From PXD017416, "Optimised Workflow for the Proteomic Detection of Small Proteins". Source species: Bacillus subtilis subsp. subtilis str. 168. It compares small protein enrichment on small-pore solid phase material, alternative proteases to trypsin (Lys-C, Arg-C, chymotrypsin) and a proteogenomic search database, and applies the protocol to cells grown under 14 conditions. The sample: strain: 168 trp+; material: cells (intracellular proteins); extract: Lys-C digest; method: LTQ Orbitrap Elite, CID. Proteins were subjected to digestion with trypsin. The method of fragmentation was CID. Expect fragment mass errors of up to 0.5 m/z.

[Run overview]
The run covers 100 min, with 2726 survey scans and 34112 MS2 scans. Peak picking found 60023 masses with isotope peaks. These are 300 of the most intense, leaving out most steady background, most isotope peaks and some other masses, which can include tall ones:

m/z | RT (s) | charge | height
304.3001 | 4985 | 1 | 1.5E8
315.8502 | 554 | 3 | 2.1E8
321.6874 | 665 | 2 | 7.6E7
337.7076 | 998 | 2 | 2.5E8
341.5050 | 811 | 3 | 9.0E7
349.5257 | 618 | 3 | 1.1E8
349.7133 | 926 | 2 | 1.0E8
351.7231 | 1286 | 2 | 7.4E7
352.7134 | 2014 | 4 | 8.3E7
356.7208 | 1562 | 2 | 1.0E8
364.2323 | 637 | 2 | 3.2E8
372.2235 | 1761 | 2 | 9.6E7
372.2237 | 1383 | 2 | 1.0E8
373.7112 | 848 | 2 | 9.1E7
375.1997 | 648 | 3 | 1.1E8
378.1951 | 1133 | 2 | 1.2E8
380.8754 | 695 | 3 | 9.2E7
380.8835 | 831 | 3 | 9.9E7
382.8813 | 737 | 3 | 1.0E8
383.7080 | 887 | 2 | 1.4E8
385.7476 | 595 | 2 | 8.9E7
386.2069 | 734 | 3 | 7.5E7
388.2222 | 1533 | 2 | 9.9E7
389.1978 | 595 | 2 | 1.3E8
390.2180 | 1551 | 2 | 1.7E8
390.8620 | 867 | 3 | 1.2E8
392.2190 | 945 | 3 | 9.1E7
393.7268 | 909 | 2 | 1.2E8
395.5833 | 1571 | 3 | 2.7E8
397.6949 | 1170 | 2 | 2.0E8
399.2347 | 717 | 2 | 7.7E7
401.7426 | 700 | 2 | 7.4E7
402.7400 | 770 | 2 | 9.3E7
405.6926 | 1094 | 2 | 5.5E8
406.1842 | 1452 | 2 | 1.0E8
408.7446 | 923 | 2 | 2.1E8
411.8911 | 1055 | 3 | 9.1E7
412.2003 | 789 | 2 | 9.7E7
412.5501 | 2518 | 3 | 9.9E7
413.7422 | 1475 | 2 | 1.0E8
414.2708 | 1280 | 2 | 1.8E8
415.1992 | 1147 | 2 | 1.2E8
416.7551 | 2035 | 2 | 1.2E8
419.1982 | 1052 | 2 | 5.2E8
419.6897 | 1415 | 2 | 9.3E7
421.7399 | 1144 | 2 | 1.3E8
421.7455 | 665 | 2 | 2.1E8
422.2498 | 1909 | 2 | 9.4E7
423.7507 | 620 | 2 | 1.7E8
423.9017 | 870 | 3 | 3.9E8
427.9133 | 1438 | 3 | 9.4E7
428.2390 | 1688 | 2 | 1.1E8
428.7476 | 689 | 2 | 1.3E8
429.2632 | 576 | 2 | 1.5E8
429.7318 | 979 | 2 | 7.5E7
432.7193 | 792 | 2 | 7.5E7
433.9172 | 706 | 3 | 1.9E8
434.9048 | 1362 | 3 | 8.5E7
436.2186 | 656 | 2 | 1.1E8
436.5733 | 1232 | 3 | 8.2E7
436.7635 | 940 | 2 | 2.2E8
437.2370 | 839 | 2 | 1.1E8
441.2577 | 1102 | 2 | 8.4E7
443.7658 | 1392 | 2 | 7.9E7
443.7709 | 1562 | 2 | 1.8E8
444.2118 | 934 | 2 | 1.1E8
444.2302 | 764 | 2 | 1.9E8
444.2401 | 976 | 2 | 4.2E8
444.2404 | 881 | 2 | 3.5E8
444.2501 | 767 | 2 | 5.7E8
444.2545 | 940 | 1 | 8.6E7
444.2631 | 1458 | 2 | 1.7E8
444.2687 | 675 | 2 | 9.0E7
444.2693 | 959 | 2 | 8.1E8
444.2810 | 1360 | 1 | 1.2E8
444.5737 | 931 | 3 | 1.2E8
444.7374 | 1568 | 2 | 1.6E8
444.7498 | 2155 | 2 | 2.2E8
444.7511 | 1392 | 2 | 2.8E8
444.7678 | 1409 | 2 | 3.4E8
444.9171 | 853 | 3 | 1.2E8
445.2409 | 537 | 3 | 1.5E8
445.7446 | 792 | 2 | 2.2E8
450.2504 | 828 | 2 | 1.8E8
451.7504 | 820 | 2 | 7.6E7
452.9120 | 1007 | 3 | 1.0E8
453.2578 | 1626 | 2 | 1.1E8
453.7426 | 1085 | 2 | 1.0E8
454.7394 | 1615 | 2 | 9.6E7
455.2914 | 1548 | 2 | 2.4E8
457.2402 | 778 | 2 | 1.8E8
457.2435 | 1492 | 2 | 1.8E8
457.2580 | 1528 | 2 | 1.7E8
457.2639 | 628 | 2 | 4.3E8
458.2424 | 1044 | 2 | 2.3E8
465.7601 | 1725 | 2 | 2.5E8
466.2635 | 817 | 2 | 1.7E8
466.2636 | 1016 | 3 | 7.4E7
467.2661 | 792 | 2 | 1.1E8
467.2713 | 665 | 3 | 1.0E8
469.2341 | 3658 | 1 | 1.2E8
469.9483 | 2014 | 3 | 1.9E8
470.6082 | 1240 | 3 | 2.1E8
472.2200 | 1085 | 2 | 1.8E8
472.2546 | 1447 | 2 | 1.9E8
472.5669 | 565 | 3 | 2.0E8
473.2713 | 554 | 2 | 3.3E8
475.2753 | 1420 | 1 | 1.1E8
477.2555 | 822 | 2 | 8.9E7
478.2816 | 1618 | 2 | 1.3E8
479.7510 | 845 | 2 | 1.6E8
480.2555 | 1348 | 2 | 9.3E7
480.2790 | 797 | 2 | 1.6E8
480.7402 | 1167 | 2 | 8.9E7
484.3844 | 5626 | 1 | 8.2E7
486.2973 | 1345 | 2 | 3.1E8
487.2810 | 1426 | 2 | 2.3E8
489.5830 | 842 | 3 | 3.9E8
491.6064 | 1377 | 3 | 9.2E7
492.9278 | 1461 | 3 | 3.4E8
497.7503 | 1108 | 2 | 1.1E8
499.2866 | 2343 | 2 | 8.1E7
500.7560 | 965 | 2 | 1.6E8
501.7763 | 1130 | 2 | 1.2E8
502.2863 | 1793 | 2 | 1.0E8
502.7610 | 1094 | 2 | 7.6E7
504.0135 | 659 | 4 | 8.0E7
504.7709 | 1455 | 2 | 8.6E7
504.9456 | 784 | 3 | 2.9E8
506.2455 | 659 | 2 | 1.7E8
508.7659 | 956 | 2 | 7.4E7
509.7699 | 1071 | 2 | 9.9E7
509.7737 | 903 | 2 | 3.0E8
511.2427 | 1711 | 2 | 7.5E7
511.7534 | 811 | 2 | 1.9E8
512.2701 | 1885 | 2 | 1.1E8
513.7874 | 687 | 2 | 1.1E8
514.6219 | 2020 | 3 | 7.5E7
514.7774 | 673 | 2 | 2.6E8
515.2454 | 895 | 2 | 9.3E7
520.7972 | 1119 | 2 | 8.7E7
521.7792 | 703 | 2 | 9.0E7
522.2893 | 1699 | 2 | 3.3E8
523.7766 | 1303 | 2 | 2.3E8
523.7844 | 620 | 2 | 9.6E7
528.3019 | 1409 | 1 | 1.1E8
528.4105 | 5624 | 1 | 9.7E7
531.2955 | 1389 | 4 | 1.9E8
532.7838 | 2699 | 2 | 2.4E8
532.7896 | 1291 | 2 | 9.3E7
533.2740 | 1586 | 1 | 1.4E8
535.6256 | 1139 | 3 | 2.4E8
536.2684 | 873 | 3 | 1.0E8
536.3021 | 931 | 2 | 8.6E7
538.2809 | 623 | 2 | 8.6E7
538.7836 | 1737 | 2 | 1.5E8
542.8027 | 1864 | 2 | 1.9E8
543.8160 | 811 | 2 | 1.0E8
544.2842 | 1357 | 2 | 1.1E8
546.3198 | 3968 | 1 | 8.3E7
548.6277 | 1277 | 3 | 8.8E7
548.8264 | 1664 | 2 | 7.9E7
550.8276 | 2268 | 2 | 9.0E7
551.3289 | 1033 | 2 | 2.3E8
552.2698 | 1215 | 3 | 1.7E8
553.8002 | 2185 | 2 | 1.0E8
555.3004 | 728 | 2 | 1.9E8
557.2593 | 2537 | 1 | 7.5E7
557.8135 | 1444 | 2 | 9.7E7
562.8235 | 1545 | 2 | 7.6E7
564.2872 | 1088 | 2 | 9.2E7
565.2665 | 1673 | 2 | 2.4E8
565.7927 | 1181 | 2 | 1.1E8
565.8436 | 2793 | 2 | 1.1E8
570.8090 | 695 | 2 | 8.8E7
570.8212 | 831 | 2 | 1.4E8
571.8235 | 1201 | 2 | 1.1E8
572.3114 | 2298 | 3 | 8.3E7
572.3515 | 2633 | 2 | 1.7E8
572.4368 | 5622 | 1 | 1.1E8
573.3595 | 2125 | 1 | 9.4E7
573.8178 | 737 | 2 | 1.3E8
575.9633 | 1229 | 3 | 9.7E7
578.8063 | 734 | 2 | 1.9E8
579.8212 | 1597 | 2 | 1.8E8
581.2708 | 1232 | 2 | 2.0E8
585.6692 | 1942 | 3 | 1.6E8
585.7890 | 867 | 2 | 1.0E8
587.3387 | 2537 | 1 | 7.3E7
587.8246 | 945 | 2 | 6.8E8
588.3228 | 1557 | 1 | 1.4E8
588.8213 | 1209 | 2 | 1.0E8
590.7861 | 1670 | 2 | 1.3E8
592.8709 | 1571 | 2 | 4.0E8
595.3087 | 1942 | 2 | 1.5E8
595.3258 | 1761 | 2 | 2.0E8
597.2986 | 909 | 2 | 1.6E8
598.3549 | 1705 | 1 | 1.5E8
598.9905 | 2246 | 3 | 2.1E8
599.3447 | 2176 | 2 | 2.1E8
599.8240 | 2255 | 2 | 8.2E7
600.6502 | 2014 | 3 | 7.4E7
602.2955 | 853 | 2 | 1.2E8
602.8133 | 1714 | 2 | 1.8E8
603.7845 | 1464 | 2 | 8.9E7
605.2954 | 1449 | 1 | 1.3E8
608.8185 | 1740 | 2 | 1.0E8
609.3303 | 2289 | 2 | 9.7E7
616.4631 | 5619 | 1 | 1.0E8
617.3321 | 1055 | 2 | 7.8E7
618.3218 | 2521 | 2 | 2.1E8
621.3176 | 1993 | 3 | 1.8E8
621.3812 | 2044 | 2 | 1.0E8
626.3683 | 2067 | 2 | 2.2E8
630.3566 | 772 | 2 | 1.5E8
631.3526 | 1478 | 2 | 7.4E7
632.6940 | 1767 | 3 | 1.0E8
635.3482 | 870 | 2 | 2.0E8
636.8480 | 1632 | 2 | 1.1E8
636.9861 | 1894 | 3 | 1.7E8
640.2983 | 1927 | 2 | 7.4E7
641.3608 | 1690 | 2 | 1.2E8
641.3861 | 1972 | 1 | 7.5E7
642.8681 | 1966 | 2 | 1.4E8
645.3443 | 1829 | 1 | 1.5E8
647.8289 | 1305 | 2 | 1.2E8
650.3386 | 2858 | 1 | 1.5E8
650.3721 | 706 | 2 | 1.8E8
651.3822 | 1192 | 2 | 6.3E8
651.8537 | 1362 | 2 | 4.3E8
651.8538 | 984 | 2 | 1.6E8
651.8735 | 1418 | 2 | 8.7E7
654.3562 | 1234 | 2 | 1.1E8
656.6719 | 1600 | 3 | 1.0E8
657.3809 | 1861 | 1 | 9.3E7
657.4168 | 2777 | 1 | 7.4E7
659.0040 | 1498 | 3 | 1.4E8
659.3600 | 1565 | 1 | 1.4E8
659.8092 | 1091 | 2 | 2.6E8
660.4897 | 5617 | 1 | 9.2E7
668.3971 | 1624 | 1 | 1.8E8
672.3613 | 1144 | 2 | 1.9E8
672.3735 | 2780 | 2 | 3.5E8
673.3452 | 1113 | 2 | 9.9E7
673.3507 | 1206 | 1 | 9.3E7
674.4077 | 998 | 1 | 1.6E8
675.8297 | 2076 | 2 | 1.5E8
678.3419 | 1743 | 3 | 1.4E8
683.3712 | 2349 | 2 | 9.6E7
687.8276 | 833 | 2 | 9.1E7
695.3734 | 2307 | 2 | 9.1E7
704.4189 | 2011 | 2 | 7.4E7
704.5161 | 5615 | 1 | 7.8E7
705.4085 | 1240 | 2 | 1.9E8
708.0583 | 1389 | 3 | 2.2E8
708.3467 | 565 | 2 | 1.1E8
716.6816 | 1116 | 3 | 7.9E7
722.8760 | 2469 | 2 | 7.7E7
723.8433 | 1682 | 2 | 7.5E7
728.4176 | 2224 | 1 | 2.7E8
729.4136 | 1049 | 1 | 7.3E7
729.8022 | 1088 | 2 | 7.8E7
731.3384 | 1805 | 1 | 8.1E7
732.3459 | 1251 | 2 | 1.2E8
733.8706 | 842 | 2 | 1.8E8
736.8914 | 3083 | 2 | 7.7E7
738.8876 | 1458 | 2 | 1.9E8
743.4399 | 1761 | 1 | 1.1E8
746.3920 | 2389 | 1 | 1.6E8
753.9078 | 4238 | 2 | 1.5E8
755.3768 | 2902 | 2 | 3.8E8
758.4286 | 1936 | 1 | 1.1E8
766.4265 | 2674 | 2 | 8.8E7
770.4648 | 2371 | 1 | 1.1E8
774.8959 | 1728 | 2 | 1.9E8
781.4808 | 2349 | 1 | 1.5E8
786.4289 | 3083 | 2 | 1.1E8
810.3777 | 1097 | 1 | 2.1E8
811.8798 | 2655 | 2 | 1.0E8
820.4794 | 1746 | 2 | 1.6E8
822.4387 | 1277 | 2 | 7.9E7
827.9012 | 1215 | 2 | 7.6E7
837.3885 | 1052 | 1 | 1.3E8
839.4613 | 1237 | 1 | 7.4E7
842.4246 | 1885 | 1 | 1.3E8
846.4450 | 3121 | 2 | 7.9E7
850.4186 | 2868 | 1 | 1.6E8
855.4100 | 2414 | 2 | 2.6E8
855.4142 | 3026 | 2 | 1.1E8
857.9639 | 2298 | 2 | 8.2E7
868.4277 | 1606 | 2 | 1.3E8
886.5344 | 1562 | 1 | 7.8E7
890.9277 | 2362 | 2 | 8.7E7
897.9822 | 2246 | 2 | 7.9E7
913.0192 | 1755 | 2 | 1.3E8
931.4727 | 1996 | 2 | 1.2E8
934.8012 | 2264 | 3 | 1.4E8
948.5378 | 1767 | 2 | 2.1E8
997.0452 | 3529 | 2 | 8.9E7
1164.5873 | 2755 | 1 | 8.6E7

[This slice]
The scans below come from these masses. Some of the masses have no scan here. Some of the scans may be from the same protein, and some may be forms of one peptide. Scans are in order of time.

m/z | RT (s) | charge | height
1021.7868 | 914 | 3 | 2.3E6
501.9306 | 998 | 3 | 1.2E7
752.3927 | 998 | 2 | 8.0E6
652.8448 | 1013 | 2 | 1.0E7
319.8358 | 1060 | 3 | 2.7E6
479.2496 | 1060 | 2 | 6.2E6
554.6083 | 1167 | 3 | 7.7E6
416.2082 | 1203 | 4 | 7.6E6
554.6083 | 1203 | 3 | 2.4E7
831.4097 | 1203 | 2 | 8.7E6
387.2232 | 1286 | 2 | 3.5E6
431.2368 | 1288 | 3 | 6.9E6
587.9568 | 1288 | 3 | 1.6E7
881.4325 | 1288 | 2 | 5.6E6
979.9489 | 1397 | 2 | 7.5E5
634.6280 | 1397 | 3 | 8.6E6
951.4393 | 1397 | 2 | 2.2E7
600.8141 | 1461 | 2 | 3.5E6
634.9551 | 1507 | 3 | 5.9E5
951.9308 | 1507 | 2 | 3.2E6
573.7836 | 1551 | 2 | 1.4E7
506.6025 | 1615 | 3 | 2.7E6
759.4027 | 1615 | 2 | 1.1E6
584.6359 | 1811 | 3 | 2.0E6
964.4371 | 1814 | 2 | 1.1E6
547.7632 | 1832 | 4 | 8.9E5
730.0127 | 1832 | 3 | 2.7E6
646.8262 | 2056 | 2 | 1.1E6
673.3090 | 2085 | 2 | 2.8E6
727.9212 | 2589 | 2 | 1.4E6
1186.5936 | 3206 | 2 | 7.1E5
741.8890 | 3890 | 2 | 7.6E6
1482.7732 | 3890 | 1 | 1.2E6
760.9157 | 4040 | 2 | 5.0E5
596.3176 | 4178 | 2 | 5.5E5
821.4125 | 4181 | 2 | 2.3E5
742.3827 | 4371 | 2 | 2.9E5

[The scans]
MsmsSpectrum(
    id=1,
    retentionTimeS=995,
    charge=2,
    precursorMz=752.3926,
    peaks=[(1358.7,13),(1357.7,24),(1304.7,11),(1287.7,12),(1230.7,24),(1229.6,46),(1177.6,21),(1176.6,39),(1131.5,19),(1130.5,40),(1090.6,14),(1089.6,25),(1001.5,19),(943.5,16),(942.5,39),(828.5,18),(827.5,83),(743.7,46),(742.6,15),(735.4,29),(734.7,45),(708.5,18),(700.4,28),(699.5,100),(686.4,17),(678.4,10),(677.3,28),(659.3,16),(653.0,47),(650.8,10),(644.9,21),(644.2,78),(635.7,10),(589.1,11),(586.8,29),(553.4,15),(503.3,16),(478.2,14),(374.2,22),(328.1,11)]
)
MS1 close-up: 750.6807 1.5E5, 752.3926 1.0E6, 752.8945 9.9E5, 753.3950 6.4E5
Ranking:
- AQQSFDKPVEVQK - 0.99
Fragment assignments:
328.1 b3
374.2 y3
503.3 y4
589.1 y10++
653.0 y11++
659.3 b6-H2O
677.3 b6
678.4 b6 iso1
699.5 y6
700.4 y6 iso1
743.7 precursor-H2O++
827.5 y7
828.5 y7 iso1
942.5 y8
943.5 y8 iso1
1001.5 b9
1089.6 y9
1090.6 y9 iso1
1130.5 b10
1131.5 b10 iso1
1176.6 y10
1177.6 y10 iso1
1229.6 b11
1230.7 b11 iso1
1287.7 y11-NH3
1304.7 y11
1357.7 b12
1358.7 b12 iso1

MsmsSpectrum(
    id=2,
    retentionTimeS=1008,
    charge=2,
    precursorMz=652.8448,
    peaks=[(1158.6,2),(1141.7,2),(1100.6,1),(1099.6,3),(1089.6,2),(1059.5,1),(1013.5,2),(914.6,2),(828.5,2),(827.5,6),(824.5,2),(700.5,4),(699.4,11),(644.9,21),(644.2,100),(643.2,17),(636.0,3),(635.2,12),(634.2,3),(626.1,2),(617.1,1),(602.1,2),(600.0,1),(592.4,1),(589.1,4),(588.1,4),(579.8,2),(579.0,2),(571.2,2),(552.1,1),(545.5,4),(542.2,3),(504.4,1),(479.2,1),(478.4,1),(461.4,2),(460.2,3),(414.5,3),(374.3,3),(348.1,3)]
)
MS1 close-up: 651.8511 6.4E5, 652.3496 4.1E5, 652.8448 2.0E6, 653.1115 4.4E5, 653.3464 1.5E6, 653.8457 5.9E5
Relative to scan 1, the neutral mass is about 199.10 Da lighter. The peaks in common include scan 1's y3, y6 and y7.
Ranking:
- QSFDKPVEVQK - 0.99
Fragment assignments:
374.3 y3
414.5 y7++
460.2 b4-H2O
545.5 y9++
588.1 b5-H2O
644.2 precursor-H2O++
699.4 y6
700.5 y6 iso1
827.5 y7
828.5 y7 iso1
914.6 b8-NH3

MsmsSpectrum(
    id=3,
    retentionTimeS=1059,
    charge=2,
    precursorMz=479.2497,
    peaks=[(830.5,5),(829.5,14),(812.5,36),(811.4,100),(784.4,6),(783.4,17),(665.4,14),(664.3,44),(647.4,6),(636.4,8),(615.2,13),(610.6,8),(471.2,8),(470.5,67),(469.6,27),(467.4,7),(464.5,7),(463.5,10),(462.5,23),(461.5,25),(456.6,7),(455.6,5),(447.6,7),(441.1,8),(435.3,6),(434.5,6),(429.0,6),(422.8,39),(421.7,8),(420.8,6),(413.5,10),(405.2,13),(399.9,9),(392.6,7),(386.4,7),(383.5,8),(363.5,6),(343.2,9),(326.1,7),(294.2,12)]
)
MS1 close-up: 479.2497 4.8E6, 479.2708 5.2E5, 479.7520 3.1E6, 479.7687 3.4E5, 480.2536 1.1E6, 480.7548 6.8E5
Ranking:
- WRYSAFK - 0.95
Fragment assignments:
294.2 y2
326.1 b2-NH3
343.2 b2
386.4 y6++
470.5 precursor-H2O++
615.2 y5
636.4 a5
647.4 b5-NH3
664.3 b5
665.4 b5 iso1
783.4 a6
811.4 b6
812.5 b6 iso1

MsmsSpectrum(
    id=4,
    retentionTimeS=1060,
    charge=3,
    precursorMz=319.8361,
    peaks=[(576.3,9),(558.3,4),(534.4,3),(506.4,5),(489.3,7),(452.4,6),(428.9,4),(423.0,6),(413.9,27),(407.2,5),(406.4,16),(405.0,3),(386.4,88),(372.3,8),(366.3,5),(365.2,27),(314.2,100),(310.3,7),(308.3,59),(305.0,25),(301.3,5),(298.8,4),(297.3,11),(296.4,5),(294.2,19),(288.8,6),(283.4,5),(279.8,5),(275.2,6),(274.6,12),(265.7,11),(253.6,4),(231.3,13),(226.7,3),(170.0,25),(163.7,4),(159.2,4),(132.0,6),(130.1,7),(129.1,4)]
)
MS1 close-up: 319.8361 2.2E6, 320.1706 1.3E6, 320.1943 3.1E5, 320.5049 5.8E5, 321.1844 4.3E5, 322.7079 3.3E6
Ranking:
- WRYSAFK - 0.99
Fragment assignments:
130.1 y1-NH3
226.7 y4++
294.2 y2
297.3 b4++
308.3 y5++
314.2 precursor-H2O+++
365.2 y3
366.3 y3 iso1
386.4 y6++
406.4 b6++
452.4 y4

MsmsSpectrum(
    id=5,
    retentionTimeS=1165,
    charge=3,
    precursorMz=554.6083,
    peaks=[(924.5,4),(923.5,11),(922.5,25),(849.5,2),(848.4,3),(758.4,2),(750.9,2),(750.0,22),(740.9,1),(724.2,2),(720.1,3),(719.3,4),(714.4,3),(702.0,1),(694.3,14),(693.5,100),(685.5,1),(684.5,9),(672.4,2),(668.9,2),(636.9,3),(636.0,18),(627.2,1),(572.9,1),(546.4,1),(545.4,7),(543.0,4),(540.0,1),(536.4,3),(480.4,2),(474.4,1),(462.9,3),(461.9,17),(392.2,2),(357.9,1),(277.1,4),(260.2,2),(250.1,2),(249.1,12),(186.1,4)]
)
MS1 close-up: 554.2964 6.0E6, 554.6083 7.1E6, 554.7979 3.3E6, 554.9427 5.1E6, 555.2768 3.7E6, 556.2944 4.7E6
Ranking:
- YLN[Deamidated]GERVDHDTTIK - 0.98
Fragment assignments:
249.1 a2
277.1 b2
636.0 y11++
684.5 y12-H2O++
693.5 y12++
714.4 y6
750.0 y13++

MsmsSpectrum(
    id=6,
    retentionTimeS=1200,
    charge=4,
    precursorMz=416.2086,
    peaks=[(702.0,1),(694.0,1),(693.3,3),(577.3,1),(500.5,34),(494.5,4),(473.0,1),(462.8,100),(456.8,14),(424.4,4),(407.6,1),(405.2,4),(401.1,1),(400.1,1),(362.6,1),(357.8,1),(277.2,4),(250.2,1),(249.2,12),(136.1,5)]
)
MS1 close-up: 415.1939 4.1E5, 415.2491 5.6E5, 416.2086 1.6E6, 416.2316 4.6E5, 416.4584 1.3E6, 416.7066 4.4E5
Ranking:
- YLN[Deamidated]GERVDHDTTIK - 0.85
Fragment assignments:
249.2 a2
277.2 b2
405.2 y10+++
424.4 y11+++
462.8 y12+++
500.5 y13+++

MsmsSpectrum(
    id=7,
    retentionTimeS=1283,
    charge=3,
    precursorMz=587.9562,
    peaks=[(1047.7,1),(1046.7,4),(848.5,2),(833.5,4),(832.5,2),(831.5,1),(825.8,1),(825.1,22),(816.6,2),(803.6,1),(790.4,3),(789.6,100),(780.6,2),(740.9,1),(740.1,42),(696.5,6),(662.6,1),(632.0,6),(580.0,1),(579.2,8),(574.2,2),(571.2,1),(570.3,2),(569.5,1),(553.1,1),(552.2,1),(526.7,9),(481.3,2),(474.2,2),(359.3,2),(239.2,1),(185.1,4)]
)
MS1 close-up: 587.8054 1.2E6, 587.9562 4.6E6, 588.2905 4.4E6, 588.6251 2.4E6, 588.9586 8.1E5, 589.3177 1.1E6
Ranking:
- IAVSEAC[Carbamidomethyl]TNAVQHAYK - 0.99
Fragment assignments:
185.1 b2
526.7 y14+++
632.0 y11++
696.5 y12++
740.1 y13++
780.6 y14-H2O++
789.6 y14++
825.1 y15++
832.5 b8

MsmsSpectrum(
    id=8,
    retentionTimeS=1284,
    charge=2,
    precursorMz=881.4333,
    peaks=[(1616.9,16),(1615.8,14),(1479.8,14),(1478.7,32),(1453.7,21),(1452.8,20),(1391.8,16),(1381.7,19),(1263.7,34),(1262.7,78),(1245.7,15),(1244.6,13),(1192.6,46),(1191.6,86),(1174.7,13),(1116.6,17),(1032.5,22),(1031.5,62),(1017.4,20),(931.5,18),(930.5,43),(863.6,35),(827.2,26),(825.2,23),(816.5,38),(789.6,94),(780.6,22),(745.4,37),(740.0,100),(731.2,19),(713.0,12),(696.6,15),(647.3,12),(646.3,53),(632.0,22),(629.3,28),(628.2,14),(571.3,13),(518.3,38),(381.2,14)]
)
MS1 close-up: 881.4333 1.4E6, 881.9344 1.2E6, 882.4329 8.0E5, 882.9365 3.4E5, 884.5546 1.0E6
The same neutral mass as scan 7, at another charge and at about the same time. The peaks in common include scan 7's y11++, y12++, y13++, y14++ and y15++.
Ranking:
- IAVSEAC[Carbamidomethyl]TNAVQHAYK - 0.99
Fragment assignments:
381.2 y3
518.3 y4
571.3 b6
628.2 y5-H2O
629.3 y5-NH3
632.0 y11++
646.3 y5
647.3 y5 iso1
696.6 y12++
740.0 y13++
745.4 y6
780.6 y14-H2O++
789.6 y14++
816.5 y7
825.2 y15++
930.5 y8
931.5 y8 iso1
1017.4 b10
1031.5 y9
1032.5 y9 iso1
1116.6 b11
1191.6 y10
1192.6 y10 iso1
1244.6 b12
1245.7 y11-NH3
1262.7 y11
1263.7 y11 iso1
1381.7 b13
1391.8 y12
1452.8 b14
1453.7 b14 iso1
1478.7 y13
1479.8 y13 iso1
1615.8 b15
1616.9 b15 iso1

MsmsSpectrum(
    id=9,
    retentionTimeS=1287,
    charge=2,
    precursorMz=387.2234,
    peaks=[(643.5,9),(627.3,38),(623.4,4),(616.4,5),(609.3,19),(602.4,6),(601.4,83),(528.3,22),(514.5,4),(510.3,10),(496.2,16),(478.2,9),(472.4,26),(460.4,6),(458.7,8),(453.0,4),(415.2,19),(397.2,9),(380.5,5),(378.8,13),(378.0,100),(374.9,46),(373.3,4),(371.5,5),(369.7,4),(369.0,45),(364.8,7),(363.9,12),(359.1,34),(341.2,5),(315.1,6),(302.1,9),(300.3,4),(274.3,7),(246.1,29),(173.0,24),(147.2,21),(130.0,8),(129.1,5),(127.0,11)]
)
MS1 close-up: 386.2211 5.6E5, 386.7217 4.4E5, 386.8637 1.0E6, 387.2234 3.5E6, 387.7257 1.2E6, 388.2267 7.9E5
Ranking:
- GDELIVK - 0.99
Fragment assignments:
129.1 y1-H2O
130.0 y1-NH3
147.2 y1
173.0 b2
246.1 y2
274.3 a3
302.1 b3
341.2 y3-H2O
359.1 y3 or y6++
378.0 precursor-H2O++
397.2 b4-H2O
415.2 b4
472.4 y4
510.3 b5-H2O
528.3 b5
601.4 y5
602.4 y5 iso1
609.3 b6-H2O
627.3 b6

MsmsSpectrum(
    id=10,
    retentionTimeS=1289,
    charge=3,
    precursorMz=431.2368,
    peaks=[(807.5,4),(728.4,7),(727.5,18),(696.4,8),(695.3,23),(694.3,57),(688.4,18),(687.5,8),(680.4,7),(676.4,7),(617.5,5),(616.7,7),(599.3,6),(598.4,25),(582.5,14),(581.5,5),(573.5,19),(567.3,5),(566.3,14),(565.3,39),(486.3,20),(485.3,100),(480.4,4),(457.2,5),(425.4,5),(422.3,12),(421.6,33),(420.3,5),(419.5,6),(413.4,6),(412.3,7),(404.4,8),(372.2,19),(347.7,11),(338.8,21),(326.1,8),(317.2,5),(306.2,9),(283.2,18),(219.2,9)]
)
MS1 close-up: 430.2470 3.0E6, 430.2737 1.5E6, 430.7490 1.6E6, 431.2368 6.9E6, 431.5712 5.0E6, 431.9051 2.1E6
Ranking:
- RTNLLEMMRK - 0.99
Fragment assignments:
283.2 y4++
338.8 y5-H2O++
347.7 y5++
372.2 b3
404.4 y6++
485.3 b4
486.3 b4 iso1
565.3 y4
566.3 y4 iso1
573.5 b9++
598.4 b5
599.3 b5 iso1
676.4 y5-H2O
694.3 y5
695.3 y5 iso1
727.5 b6
728.4 b6 iso1
807.5 y6

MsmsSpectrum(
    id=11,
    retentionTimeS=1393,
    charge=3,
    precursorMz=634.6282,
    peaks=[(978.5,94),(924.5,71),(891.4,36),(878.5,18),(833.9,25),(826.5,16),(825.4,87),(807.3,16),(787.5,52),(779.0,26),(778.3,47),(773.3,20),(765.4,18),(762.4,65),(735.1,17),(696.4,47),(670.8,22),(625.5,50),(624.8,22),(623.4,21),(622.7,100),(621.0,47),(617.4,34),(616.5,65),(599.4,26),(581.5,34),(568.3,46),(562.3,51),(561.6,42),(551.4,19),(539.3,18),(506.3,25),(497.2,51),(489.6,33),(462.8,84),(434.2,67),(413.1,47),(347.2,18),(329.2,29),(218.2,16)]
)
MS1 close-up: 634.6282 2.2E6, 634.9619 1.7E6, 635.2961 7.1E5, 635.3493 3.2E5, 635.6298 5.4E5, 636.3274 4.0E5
Ranking:
- QAEPAAQEVSEEAQSEAK - 0.99
Fragment assignments:
218.2 y2
329.2 b3
347.2 y3
434.2 y4
462.8 b9++
489.6 y9++
497.2 b5 or b10-H2O++
506.3 b10++
539.3 y10++
562.3 y5
568.3 b6
670.8 b13++
696.4 b7
735.1 b14++
762.4 y7
778.3 b15++
787.5 y15++
807.3 b8-H2O
825.4 b8
826.5 b8 iso1
833.9 b16-H2O++
878.5 b17++ or y17-H2O++
891.4 y8
924.5 b9
978.5 y9

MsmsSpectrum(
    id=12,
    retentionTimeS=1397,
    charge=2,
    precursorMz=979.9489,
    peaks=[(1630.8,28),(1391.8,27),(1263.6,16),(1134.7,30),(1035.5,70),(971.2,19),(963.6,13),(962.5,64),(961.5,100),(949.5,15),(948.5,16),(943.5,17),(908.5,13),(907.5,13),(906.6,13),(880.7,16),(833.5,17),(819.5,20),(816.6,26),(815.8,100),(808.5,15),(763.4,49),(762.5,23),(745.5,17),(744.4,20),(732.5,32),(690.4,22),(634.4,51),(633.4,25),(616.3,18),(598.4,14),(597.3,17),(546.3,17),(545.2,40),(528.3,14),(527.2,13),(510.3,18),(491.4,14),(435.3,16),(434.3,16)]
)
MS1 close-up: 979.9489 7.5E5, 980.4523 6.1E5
Ranking:
- QAEPAAQEVSE[Carbamidomethyl]EAQSEAK - 0.45
- QAEPAAQEVSEE[Carbamidomethyl]AQSEAK - 0.20
Fragment assignments, taking the likeliest candidate:
434.3 y4
616.3 y6-NH3
633.4 y6
744.4 y7-H2O
762.5 y7
808.5 b8-NH3
815.8 y15++
880.7 y16++
907.5 b9-NH3
948.5 y8
971.2 precursor-H2O++
1035.5 y9
1134.7 y10
1263.6 y11
1391.8 y12
1630.8 y15

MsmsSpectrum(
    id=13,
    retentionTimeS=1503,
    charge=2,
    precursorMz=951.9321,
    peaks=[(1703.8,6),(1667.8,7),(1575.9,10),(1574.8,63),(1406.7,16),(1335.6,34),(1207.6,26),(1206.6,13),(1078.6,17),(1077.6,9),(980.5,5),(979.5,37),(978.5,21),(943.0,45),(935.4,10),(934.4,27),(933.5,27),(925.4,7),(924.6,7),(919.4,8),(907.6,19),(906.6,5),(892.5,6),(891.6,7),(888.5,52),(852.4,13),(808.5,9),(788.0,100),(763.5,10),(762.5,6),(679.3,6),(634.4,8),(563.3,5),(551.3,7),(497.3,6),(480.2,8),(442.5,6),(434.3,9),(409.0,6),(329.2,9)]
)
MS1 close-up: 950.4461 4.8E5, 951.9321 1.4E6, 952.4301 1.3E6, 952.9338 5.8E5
Relative to scan 11, the neutral mass is about 0.99 Da heavier. The peaks in common include scan 11's b3, b9, y4 and y15++.
Ranking:
- QAEPAAQEVSEEAQ[Deamidated]SEAK - 0.95
Fragment assignments:
329.2 b3
434.3 y4
480.2 b5-NH3
497.3 b5
551.3 b6-NH3
563.3 y5
634.4 y6
679.3 b7-NH3
763.5 y7
788.0 y15++
808.5 b8-NH3
852.4 y16++
906.6 b9-H2O
907.6 b9-NH3
924.6 b9
943.0 precursor-H2O++
979.5 y9
980.5 y9 iso1
1078.6 y10
1207.6 y11
1335.6 y12
1406.7 y13
1574.8 y15
1575.9 y15 iso1
1667.8 b16-H2O
1703.8 y16

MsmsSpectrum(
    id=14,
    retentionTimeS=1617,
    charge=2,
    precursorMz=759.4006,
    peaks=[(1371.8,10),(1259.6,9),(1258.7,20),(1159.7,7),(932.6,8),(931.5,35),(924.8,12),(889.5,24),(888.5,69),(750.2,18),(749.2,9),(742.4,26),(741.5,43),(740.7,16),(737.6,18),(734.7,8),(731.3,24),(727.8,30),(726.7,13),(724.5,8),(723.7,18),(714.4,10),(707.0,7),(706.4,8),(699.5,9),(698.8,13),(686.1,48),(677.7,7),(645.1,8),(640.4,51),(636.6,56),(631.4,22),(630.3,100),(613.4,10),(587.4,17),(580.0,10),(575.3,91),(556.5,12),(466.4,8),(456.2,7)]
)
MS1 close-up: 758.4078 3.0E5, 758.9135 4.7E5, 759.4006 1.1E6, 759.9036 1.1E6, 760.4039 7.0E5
Ranking:
- TTRVGDGPFPTELK - 0.90
Fragment assignments:
466.4 b9++
587.4 y5
613.4 b6-NH3
630.3 b6
631.4 b6 iso1
888.5 y8
889.5 y8 iso1
931.5 b9
932.6 b9 iso1
1159.7 y11
1258.7 b12
1259.6 b12 iso1
1371.8 b13

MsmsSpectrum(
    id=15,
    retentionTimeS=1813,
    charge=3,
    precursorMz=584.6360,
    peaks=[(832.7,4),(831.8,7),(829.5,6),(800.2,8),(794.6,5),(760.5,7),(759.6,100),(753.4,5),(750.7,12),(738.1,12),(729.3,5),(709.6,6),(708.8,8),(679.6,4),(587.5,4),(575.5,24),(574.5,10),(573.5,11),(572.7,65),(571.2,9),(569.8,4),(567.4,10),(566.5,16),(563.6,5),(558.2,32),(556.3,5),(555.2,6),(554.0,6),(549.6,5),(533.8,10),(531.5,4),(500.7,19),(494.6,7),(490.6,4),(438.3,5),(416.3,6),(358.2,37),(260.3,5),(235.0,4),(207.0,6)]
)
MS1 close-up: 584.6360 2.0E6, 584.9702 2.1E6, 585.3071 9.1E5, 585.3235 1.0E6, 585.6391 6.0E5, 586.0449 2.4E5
Ranking:
- AYTTRVGDGPFPTELK - 0.90
Fragment assignments:
207.0 a2
235.0 b2
260.3 y2
416.3 y7++
500.7 b10-H2O++ or y14-H2O+++
571.2 y11-H2O++
587.5 y5
708.8 y13++
738.1 b14-H2O++
750.7 y14-H2O++
759.6 y14++

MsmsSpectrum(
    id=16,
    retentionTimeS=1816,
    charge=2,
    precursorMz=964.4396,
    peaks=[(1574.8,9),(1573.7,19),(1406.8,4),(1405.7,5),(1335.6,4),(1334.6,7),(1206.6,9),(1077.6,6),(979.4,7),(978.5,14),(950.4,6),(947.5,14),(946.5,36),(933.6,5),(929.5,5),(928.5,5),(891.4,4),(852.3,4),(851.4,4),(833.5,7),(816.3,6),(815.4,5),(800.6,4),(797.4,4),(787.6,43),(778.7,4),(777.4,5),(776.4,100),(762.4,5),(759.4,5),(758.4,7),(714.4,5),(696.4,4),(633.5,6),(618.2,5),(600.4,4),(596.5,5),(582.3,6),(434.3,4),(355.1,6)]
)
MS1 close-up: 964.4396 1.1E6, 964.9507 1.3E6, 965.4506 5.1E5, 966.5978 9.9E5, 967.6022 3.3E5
Relative to scan 11, this peptide measures about 26.00 Da heavier. The peaks in common include scan 11's y7, y8, y9 and y15++. Shifted by that mass: that scan's b3 to 355.1, b8 to 851.4, b9 to 950.4.
Ranking:
- [Delta:H(2)C(2)]-QAEPAAQEVSEEAQSEAK - 0.85
Fragment assignments:
355.1 b3
633.5 y6
762.4 y7
787.6 y15++
833.5 b8-H2O
851.4 b8
891.4 y8
933.6 b9-NH3
950.4 b9
978.5 y9
979.4 y9 iso1
1077.6 y10
1206.6 y11
1334.6 y12
1335.6 y12 iso1
1405.7 y13
1406.8 y13 iso1
1573.7 y15
1574.8 y15 iso1

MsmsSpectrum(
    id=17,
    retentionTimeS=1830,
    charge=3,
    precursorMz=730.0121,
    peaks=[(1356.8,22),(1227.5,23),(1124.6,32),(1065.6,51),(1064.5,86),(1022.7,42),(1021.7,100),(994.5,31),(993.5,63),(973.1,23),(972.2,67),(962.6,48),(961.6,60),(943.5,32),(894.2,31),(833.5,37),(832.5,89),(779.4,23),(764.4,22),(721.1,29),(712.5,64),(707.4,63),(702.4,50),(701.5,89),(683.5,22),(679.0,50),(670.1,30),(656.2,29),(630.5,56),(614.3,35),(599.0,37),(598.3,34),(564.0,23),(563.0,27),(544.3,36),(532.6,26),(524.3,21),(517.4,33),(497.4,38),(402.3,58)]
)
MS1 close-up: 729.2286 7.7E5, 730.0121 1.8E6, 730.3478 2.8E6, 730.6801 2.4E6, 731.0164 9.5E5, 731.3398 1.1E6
Ranking:
- RC[Carbamidomethyl]LNYGNDAYEMALDRVK - 0.99
Fragment assignments:
402.3 y3
497.4 b8++
517.4 y4
532.6 b9++
544.3 b4
563.0 y9++
598.3 y10++
614.3 b10++
630.5 y5
656.2 y11++
670.1 b11-H2O++
679.0 b11++
683.5 y6-H2O
701.5 y6
702.4 y6 iso1
707.4 b5
764.4 b6
832.5 y7
833.5 y7 iso1
894.2 b15++
961.6 y8
972.2 b16++
993.5 b8
994.5 b8 iso1
1021.7 b17++
1064.5 b9
1065.6 b9 iso1
1124.6 y9
1227.5 b10
1356.8 b11

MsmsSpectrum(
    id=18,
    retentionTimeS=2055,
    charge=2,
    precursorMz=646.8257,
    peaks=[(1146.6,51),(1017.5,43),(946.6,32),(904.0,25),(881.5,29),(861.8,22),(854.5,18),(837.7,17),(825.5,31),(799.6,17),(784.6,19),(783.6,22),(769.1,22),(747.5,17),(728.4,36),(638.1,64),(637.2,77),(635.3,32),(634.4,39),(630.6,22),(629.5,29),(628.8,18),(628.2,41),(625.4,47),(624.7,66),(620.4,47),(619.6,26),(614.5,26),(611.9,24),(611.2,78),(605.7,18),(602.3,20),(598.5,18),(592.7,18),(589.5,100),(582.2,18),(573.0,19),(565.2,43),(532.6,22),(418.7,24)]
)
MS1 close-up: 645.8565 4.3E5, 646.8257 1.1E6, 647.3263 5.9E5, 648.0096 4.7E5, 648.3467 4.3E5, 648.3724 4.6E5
Ranking:
- DLLDRDAFAEK - 0.99
Fragment assignments:
418.7 y7++
565.2 y5
589.5 y10++
728.4 b6
799.6 b7
946.6 b8
1017.5 b9
1146.6 b10

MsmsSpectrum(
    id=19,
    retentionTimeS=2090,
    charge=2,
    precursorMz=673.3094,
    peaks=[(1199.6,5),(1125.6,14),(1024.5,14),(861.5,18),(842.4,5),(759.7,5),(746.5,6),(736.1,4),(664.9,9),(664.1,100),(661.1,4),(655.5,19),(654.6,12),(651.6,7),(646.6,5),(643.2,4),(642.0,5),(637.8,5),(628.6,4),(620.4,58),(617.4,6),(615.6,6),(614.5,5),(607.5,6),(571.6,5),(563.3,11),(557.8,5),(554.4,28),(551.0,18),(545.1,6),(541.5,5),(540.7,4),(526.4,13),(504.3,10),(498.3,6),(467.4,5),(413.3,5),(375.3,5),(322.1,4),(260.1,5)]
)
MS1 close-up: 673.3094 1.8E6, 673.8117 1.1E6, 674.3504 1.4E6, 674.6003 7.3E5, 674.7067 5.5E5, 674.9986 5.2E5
Ranking:
- GYTYDEIEDLK - 0.99
Fragment assignments:
260.1 y2
322.1 b3
375.3 y3
467.4 b4-H2O
504.3 y4
554.4 y9-H2O++
563.3 y9++
617.4 y5
664.1 precursor-H2O++
746.5 y6
842.4 b7
861.5 y7
1024.5 y8
1125.6 y9
1199.6 b10

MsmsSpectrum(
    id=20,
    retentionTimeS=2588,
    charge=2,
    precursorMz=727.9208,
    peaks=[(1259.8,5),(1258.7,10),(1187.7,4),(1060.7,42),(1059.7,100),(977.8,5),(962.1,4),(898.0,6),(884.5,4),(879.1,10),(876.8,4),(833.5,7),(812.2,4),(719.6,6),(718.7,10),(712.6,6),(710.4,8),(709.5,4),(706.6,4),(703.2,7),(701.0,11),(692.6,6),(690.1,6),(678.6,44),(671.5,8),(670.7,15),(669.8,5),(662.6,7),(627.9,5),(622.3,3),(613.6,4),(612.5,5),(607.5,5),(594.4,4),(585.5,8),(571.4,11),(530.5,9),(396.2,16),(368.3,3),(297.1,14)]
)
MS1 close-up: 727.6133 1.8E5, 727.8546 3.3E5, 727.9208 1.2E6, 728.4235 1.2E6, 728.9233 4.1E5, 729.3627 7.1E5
Ranking:
- VPAQPEYVGIIRL - 0.99
Fragment assignments:
368.3 a4
396.2 b4
530.5 y9++
571.4 y5
585.5 y10-H2O++
622.3 b6
670.7 y6
671.5 y6 iso1
678.6 y12++
718.7 precursor-H2O++
833.5 y7
884.5 b8
1059.7 y9
1060.7 y9 iso1
1187.7 y10
1258.7 y11
1259.8 y11 iso1

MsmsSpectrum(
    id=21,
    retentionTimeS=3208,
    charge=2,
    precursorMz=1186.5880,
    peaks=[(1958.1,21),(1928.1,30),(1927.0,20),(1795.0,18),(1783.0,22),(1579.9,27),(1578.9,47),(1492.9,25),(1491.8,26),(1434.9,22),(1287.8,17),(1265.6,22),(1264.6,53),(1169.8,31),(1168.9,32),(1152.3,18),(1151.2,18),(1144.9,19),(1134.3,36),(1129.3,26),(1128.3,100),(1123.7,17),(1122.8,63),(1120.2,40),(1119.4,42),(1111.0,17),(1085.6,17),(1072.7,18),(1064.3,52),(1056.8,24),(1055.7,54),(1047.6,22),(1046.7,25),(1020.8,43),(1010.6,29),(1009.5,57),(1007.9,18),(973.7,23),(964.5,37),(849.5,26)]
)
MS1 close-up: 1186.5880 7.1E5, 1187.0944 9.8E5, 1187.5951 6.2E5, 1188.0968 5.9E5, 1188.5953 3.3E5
Ranking:
- FNAIGSGFSGGLAALC[Carbamidomethyl]RNYGLQV - 0.99
Fragment assignments:
849.5 y7
964.5 y19++
1009.5 y8
1010.6 y8 iso1
1020.8 y20++
1064.3 b21++
1122.8 y9
1123.7 y9 iso1
1128.3 b22++
1264.6 y11
1265.6 y11 iso1
1434.9 y13
1491.8 y14
1492.9 y14 iso1
1578.9 y15
1579.9 y15 iso1
1783.0 y17
1927.0 y19
1928.1 y19 iso1

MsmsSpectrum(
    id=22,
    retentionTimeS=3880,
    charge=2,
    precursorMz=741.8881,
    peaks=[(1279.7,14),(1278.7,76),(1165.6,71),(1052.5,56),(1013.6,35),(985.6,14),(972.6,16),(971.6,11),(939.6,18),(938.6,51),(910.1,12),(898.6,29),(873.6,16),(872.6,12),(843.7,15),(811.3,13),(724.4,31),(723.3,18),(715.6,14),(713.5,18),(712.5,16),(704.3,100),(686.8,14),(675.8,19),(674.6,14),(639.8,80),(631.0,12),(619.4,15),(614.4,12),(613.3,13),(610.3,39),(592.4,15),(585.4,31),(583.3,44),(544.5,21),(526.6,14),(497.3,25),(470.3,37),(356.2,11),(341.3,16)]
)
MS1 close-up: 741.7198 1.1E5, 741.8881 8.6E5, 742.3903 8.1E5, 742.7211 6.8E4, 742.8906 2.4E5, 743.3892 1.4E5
Ranking:
- NLLEDPEQLLLEG - 0.99
Fragment assignments:
341.3 b3
470.3 b4
544.5 y5
585.4 b5
811.3 b7
898.6 y8
1013.6 y9
1052.5 b9
1165.6 b10
1278.7 b11
1279.7 b11 iso1

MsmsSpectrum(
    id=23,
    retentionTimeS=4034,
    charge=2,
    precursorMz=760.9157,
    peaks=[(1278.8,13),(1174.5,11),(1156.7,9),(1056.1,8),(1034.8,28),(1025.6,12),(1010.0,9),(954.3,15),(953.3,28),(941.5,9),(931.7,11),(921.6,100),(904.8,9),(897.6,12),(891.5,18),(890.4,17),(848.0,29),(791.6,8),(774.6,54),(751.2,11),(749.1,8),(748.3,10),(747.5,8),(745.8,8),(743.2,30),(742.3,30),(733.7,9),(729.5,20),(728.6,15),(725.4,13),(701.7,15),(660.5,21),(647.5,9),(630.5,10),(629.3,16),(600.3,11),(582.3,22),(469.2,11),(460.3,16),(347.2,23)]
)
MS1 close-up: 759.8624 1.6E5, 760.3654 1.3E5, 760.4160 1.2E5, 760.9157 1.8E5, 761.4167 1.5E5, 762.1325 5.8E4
Ranking:
- ELDQ[Deamidated]LFNSILSLK - 0.98
Fragment assignments:
347.2 y3
460.3 y4
469.2 b4-H2O
582.3 b5-H2O
600.3 b5
660.5 y6
747.5 b6
774.6 y7
921.6 y8
1034.8 y9
1156.7 b10-H2O
1174.5 b10
1278.8 y11

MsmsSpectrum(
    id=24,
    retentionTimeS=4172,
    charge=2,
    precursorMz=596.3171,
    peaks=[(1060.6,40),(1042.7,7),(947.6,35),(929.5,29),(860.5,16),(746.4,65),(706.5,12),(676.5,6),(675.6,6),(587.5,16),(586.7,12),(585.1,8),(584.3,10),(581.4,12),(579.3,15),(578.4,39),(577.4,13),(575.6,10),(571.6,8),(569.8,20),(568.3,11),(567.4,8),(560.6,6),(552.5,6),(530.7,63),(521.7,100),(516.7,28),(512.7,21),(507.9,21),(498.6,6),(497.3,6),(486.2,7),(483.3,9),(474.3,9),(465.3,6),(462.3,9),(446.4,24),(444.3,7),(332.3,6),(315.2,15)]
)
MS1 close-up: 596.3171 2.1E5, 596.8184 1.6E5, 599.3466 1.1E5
Ranking:
- ELDQLFNSIL - 0.99
Fragment assignments:
332.3 y3
446.4 y4
486.2 b4
581.4 b5-H2O
587.5 precursor-H2O++
706.5 y6
746.4 b6
860.5 b7
929.5 b8-H2O
947.6 b8
1042.7 b9-H2O
1060.6 b9

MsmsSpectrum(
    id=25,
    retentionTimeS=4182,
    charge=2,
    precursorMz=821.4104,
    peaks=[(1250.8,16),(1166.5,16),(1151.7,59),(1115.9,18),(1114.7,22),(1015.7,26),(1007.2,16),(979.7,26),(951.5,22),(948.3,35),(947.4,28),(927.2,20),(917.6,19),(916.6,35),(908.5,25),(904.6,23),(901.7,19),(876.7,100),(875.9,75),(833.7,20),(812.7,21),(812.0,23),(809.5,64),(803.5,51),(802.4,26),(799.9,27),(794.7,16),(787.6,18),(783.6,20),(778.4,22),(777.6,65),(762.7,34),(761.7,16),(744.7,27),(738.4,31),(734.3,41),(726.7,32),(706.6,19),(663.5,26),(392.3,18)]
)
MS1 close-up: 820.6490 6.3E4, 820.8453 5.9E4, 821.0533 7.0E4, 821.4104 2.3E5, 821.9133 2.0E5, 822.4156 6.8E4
Ranking:
- [Delta:H(2)C(2)]-AFFVGDAVADFSLEK - 0.85
Fragment assignments:
392.3 b3
663.5 b6
734.3 b7
738.4 y6
809.5 y7
812.7 precursor-H2O++
833.7 b8
904.6 b9
908.5 y8
979.7 y9
1151.7 y11
1166.5 b11
1250.8 y12

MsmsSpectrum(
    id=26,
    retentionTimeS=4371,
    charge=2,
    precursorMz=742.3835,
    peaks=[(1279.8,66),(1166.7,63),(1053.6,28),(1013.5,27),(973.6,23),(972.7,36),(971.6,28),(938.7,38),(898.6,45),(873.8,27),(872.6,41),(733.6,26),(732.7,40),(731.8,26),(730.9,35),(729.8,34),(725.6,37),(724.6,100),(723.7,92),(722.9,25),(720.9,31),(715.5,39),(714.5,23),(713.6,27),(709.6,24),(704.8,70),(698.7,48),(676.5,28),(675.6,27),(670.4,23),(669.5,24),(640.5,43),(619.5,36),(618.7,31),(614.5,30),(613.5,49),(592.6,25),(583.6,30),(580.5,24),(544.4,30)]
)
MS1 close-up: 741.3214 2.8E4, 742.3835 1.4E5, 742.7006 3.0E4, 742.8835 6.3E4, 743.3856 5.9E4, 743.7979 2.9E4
Against scan 22, this peptide measures about 0.99 Da heavier. Shared peaks include that scan's y5, y8 and y9.
Ranking:
- N[Deamidated]LLEDPEQLLLEG - 0.70
Fragment assignments:
544.4 y5
898.6 y8
1013.5 y9
1053.6 b9
1166.7 b10
1279.8 b11

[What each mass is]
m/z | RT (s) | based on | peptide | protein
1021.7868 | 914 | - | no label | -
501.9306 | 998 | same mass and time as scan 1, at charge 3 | AQQSFDKPVEVQK | odhB
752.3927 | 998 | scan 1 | AQQSFDKPVEVQK | odhB
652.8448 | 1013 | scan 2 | QSFDKPVEVQK | odhB
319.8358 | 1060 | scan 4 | WRYSAFK | dhbB
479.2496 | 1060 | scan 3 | WRYSAFK | dhbB
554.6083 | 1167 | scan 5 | YLN[Deamidated]GERVDHDTTIK | rsbW
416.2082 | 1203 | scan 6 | YLN[Deamidated]GERVDHDTTIK | rsbW
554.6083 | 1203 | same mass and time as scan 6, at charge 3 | YLN[Deamidated]GERVDHDTTIK | rsbW
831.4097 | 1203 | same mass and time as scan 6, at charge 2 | YLN[Deamidated]GERVDHDTTIK | rsbW
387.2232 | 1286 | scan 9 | GDELIVK | odhB (or a close relative)
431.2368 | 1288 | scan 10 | RTNLLEMMRK | dhbB
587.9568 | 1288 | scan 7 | IAVSEAC[Carbamidomethyl]TNAVQHAYK | rsbW
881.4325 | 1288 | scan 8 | IAVSEAC[Carbamidomethyl]TNAVQHAYK | rsbW
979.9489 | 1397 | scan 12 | QAEPAAQEVSE[Carbamidomethyl]EAQSEAK (only a guess) | odhB, if the peptide is right
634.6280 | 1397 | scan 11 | QAEPAAQEVSEEAQSEAK | odhB
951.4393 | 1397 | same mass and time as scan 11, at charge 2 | QAEPAAQEVSEEAQSEAK | odhB
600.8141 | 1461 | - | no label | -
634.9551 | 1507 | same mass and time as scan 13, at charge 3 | QAEPAAQEVSEEAQ[Deamidated]SEAK | odhB
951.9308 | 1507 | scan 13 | QAEPAAQEVSEEAQ[Deamidated]SEAK | odhB
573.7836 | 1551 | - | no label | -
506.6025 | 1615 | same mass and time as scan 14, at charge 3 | TTRVGDGPFPTELK | purA
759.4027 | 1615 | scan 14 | TTRVGDGPFPTELK | purA
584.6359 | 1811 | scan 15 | AYTTRVGDGPFPTELK | purA
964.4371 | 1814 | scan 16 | [Delta:H(2)C(2)]-QAEPAAQEVSEEAQSEAK | odhB
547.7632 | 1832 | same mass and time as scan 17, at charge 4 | RC[Carbamidomethyl]LNYGNDAYEMALDRVK | yerC
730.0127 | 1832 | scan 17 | RC[Carbamidomethyl]LNYGNDAYEMALDRVK | yerC
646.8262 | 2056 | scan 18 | DLLDRDAFAEK | purA
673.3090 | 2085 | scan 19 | GYTYDEIEDLK | rsbW
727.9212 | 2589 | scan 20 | VPAQPEYVGIIRL | rsbW
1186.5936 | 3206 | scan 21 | FNAIGSGFSGGLAALC[Carbamidomethyl]RNYGLQV | yceE
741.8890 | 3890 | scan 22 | NLLEDPEQLLLEG | odhB
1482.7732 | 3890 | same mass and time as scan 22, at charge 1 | NLLEDPEQLLLEG | odhB
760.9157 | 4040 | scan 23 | ELDQ[Deamidated]LFNSILSLK | yerC
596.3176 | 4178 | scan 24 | ELDQLFNSIL | yerC
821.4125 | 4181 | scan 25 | [Delta:H(2)C(2)]-AFFVGDAVADFSLEK | dhbB
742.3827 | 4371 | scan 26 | N[Deamidated]LLEDPEQLLLEG (uncertain) | odhB, if the peptide is right

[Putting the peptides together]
- Scans 1, 2, 9, 11, 13, 16 and 22: 5 peptides of Dihydrolipoyllysine-residue succinyltransferase component of 2-oxoglutarate dehydrogenase complex (odhB, P16263). These scans cover residues 102-119, 179-191, 269-275 and 405-417 of its 417 residues. 1 of the peptides could also come from a close relative. Scans 12 and 26 may belong here too.
- Scans 3, 4, 10 and 25: 3 peptides of Isochorismatase (dhbB, P45743). These scans cover residues 124-140 and 171-185 of its 312 residues.
- Scans 5, 6, 7, 8, 19 and 20: 4 peptides of Serine-protein kinase RsbW (rsbW, P17904). These scans cover residues 12-24, 34-60 and 142-155 of its 160 residues.
- Scans 14, 15 and 18: 3 peptides of Adenylosuccinate synthetase (purA, P29726). These scans cover residues 149-159 and 267-282 of its 430 residues.
- Scans 17, 23 and 24: 3 peptides of Uncharacterized protein YerC (yerC, Q7BVT7). These scans cover residues 10-22 and 78-95 of its 104 residues.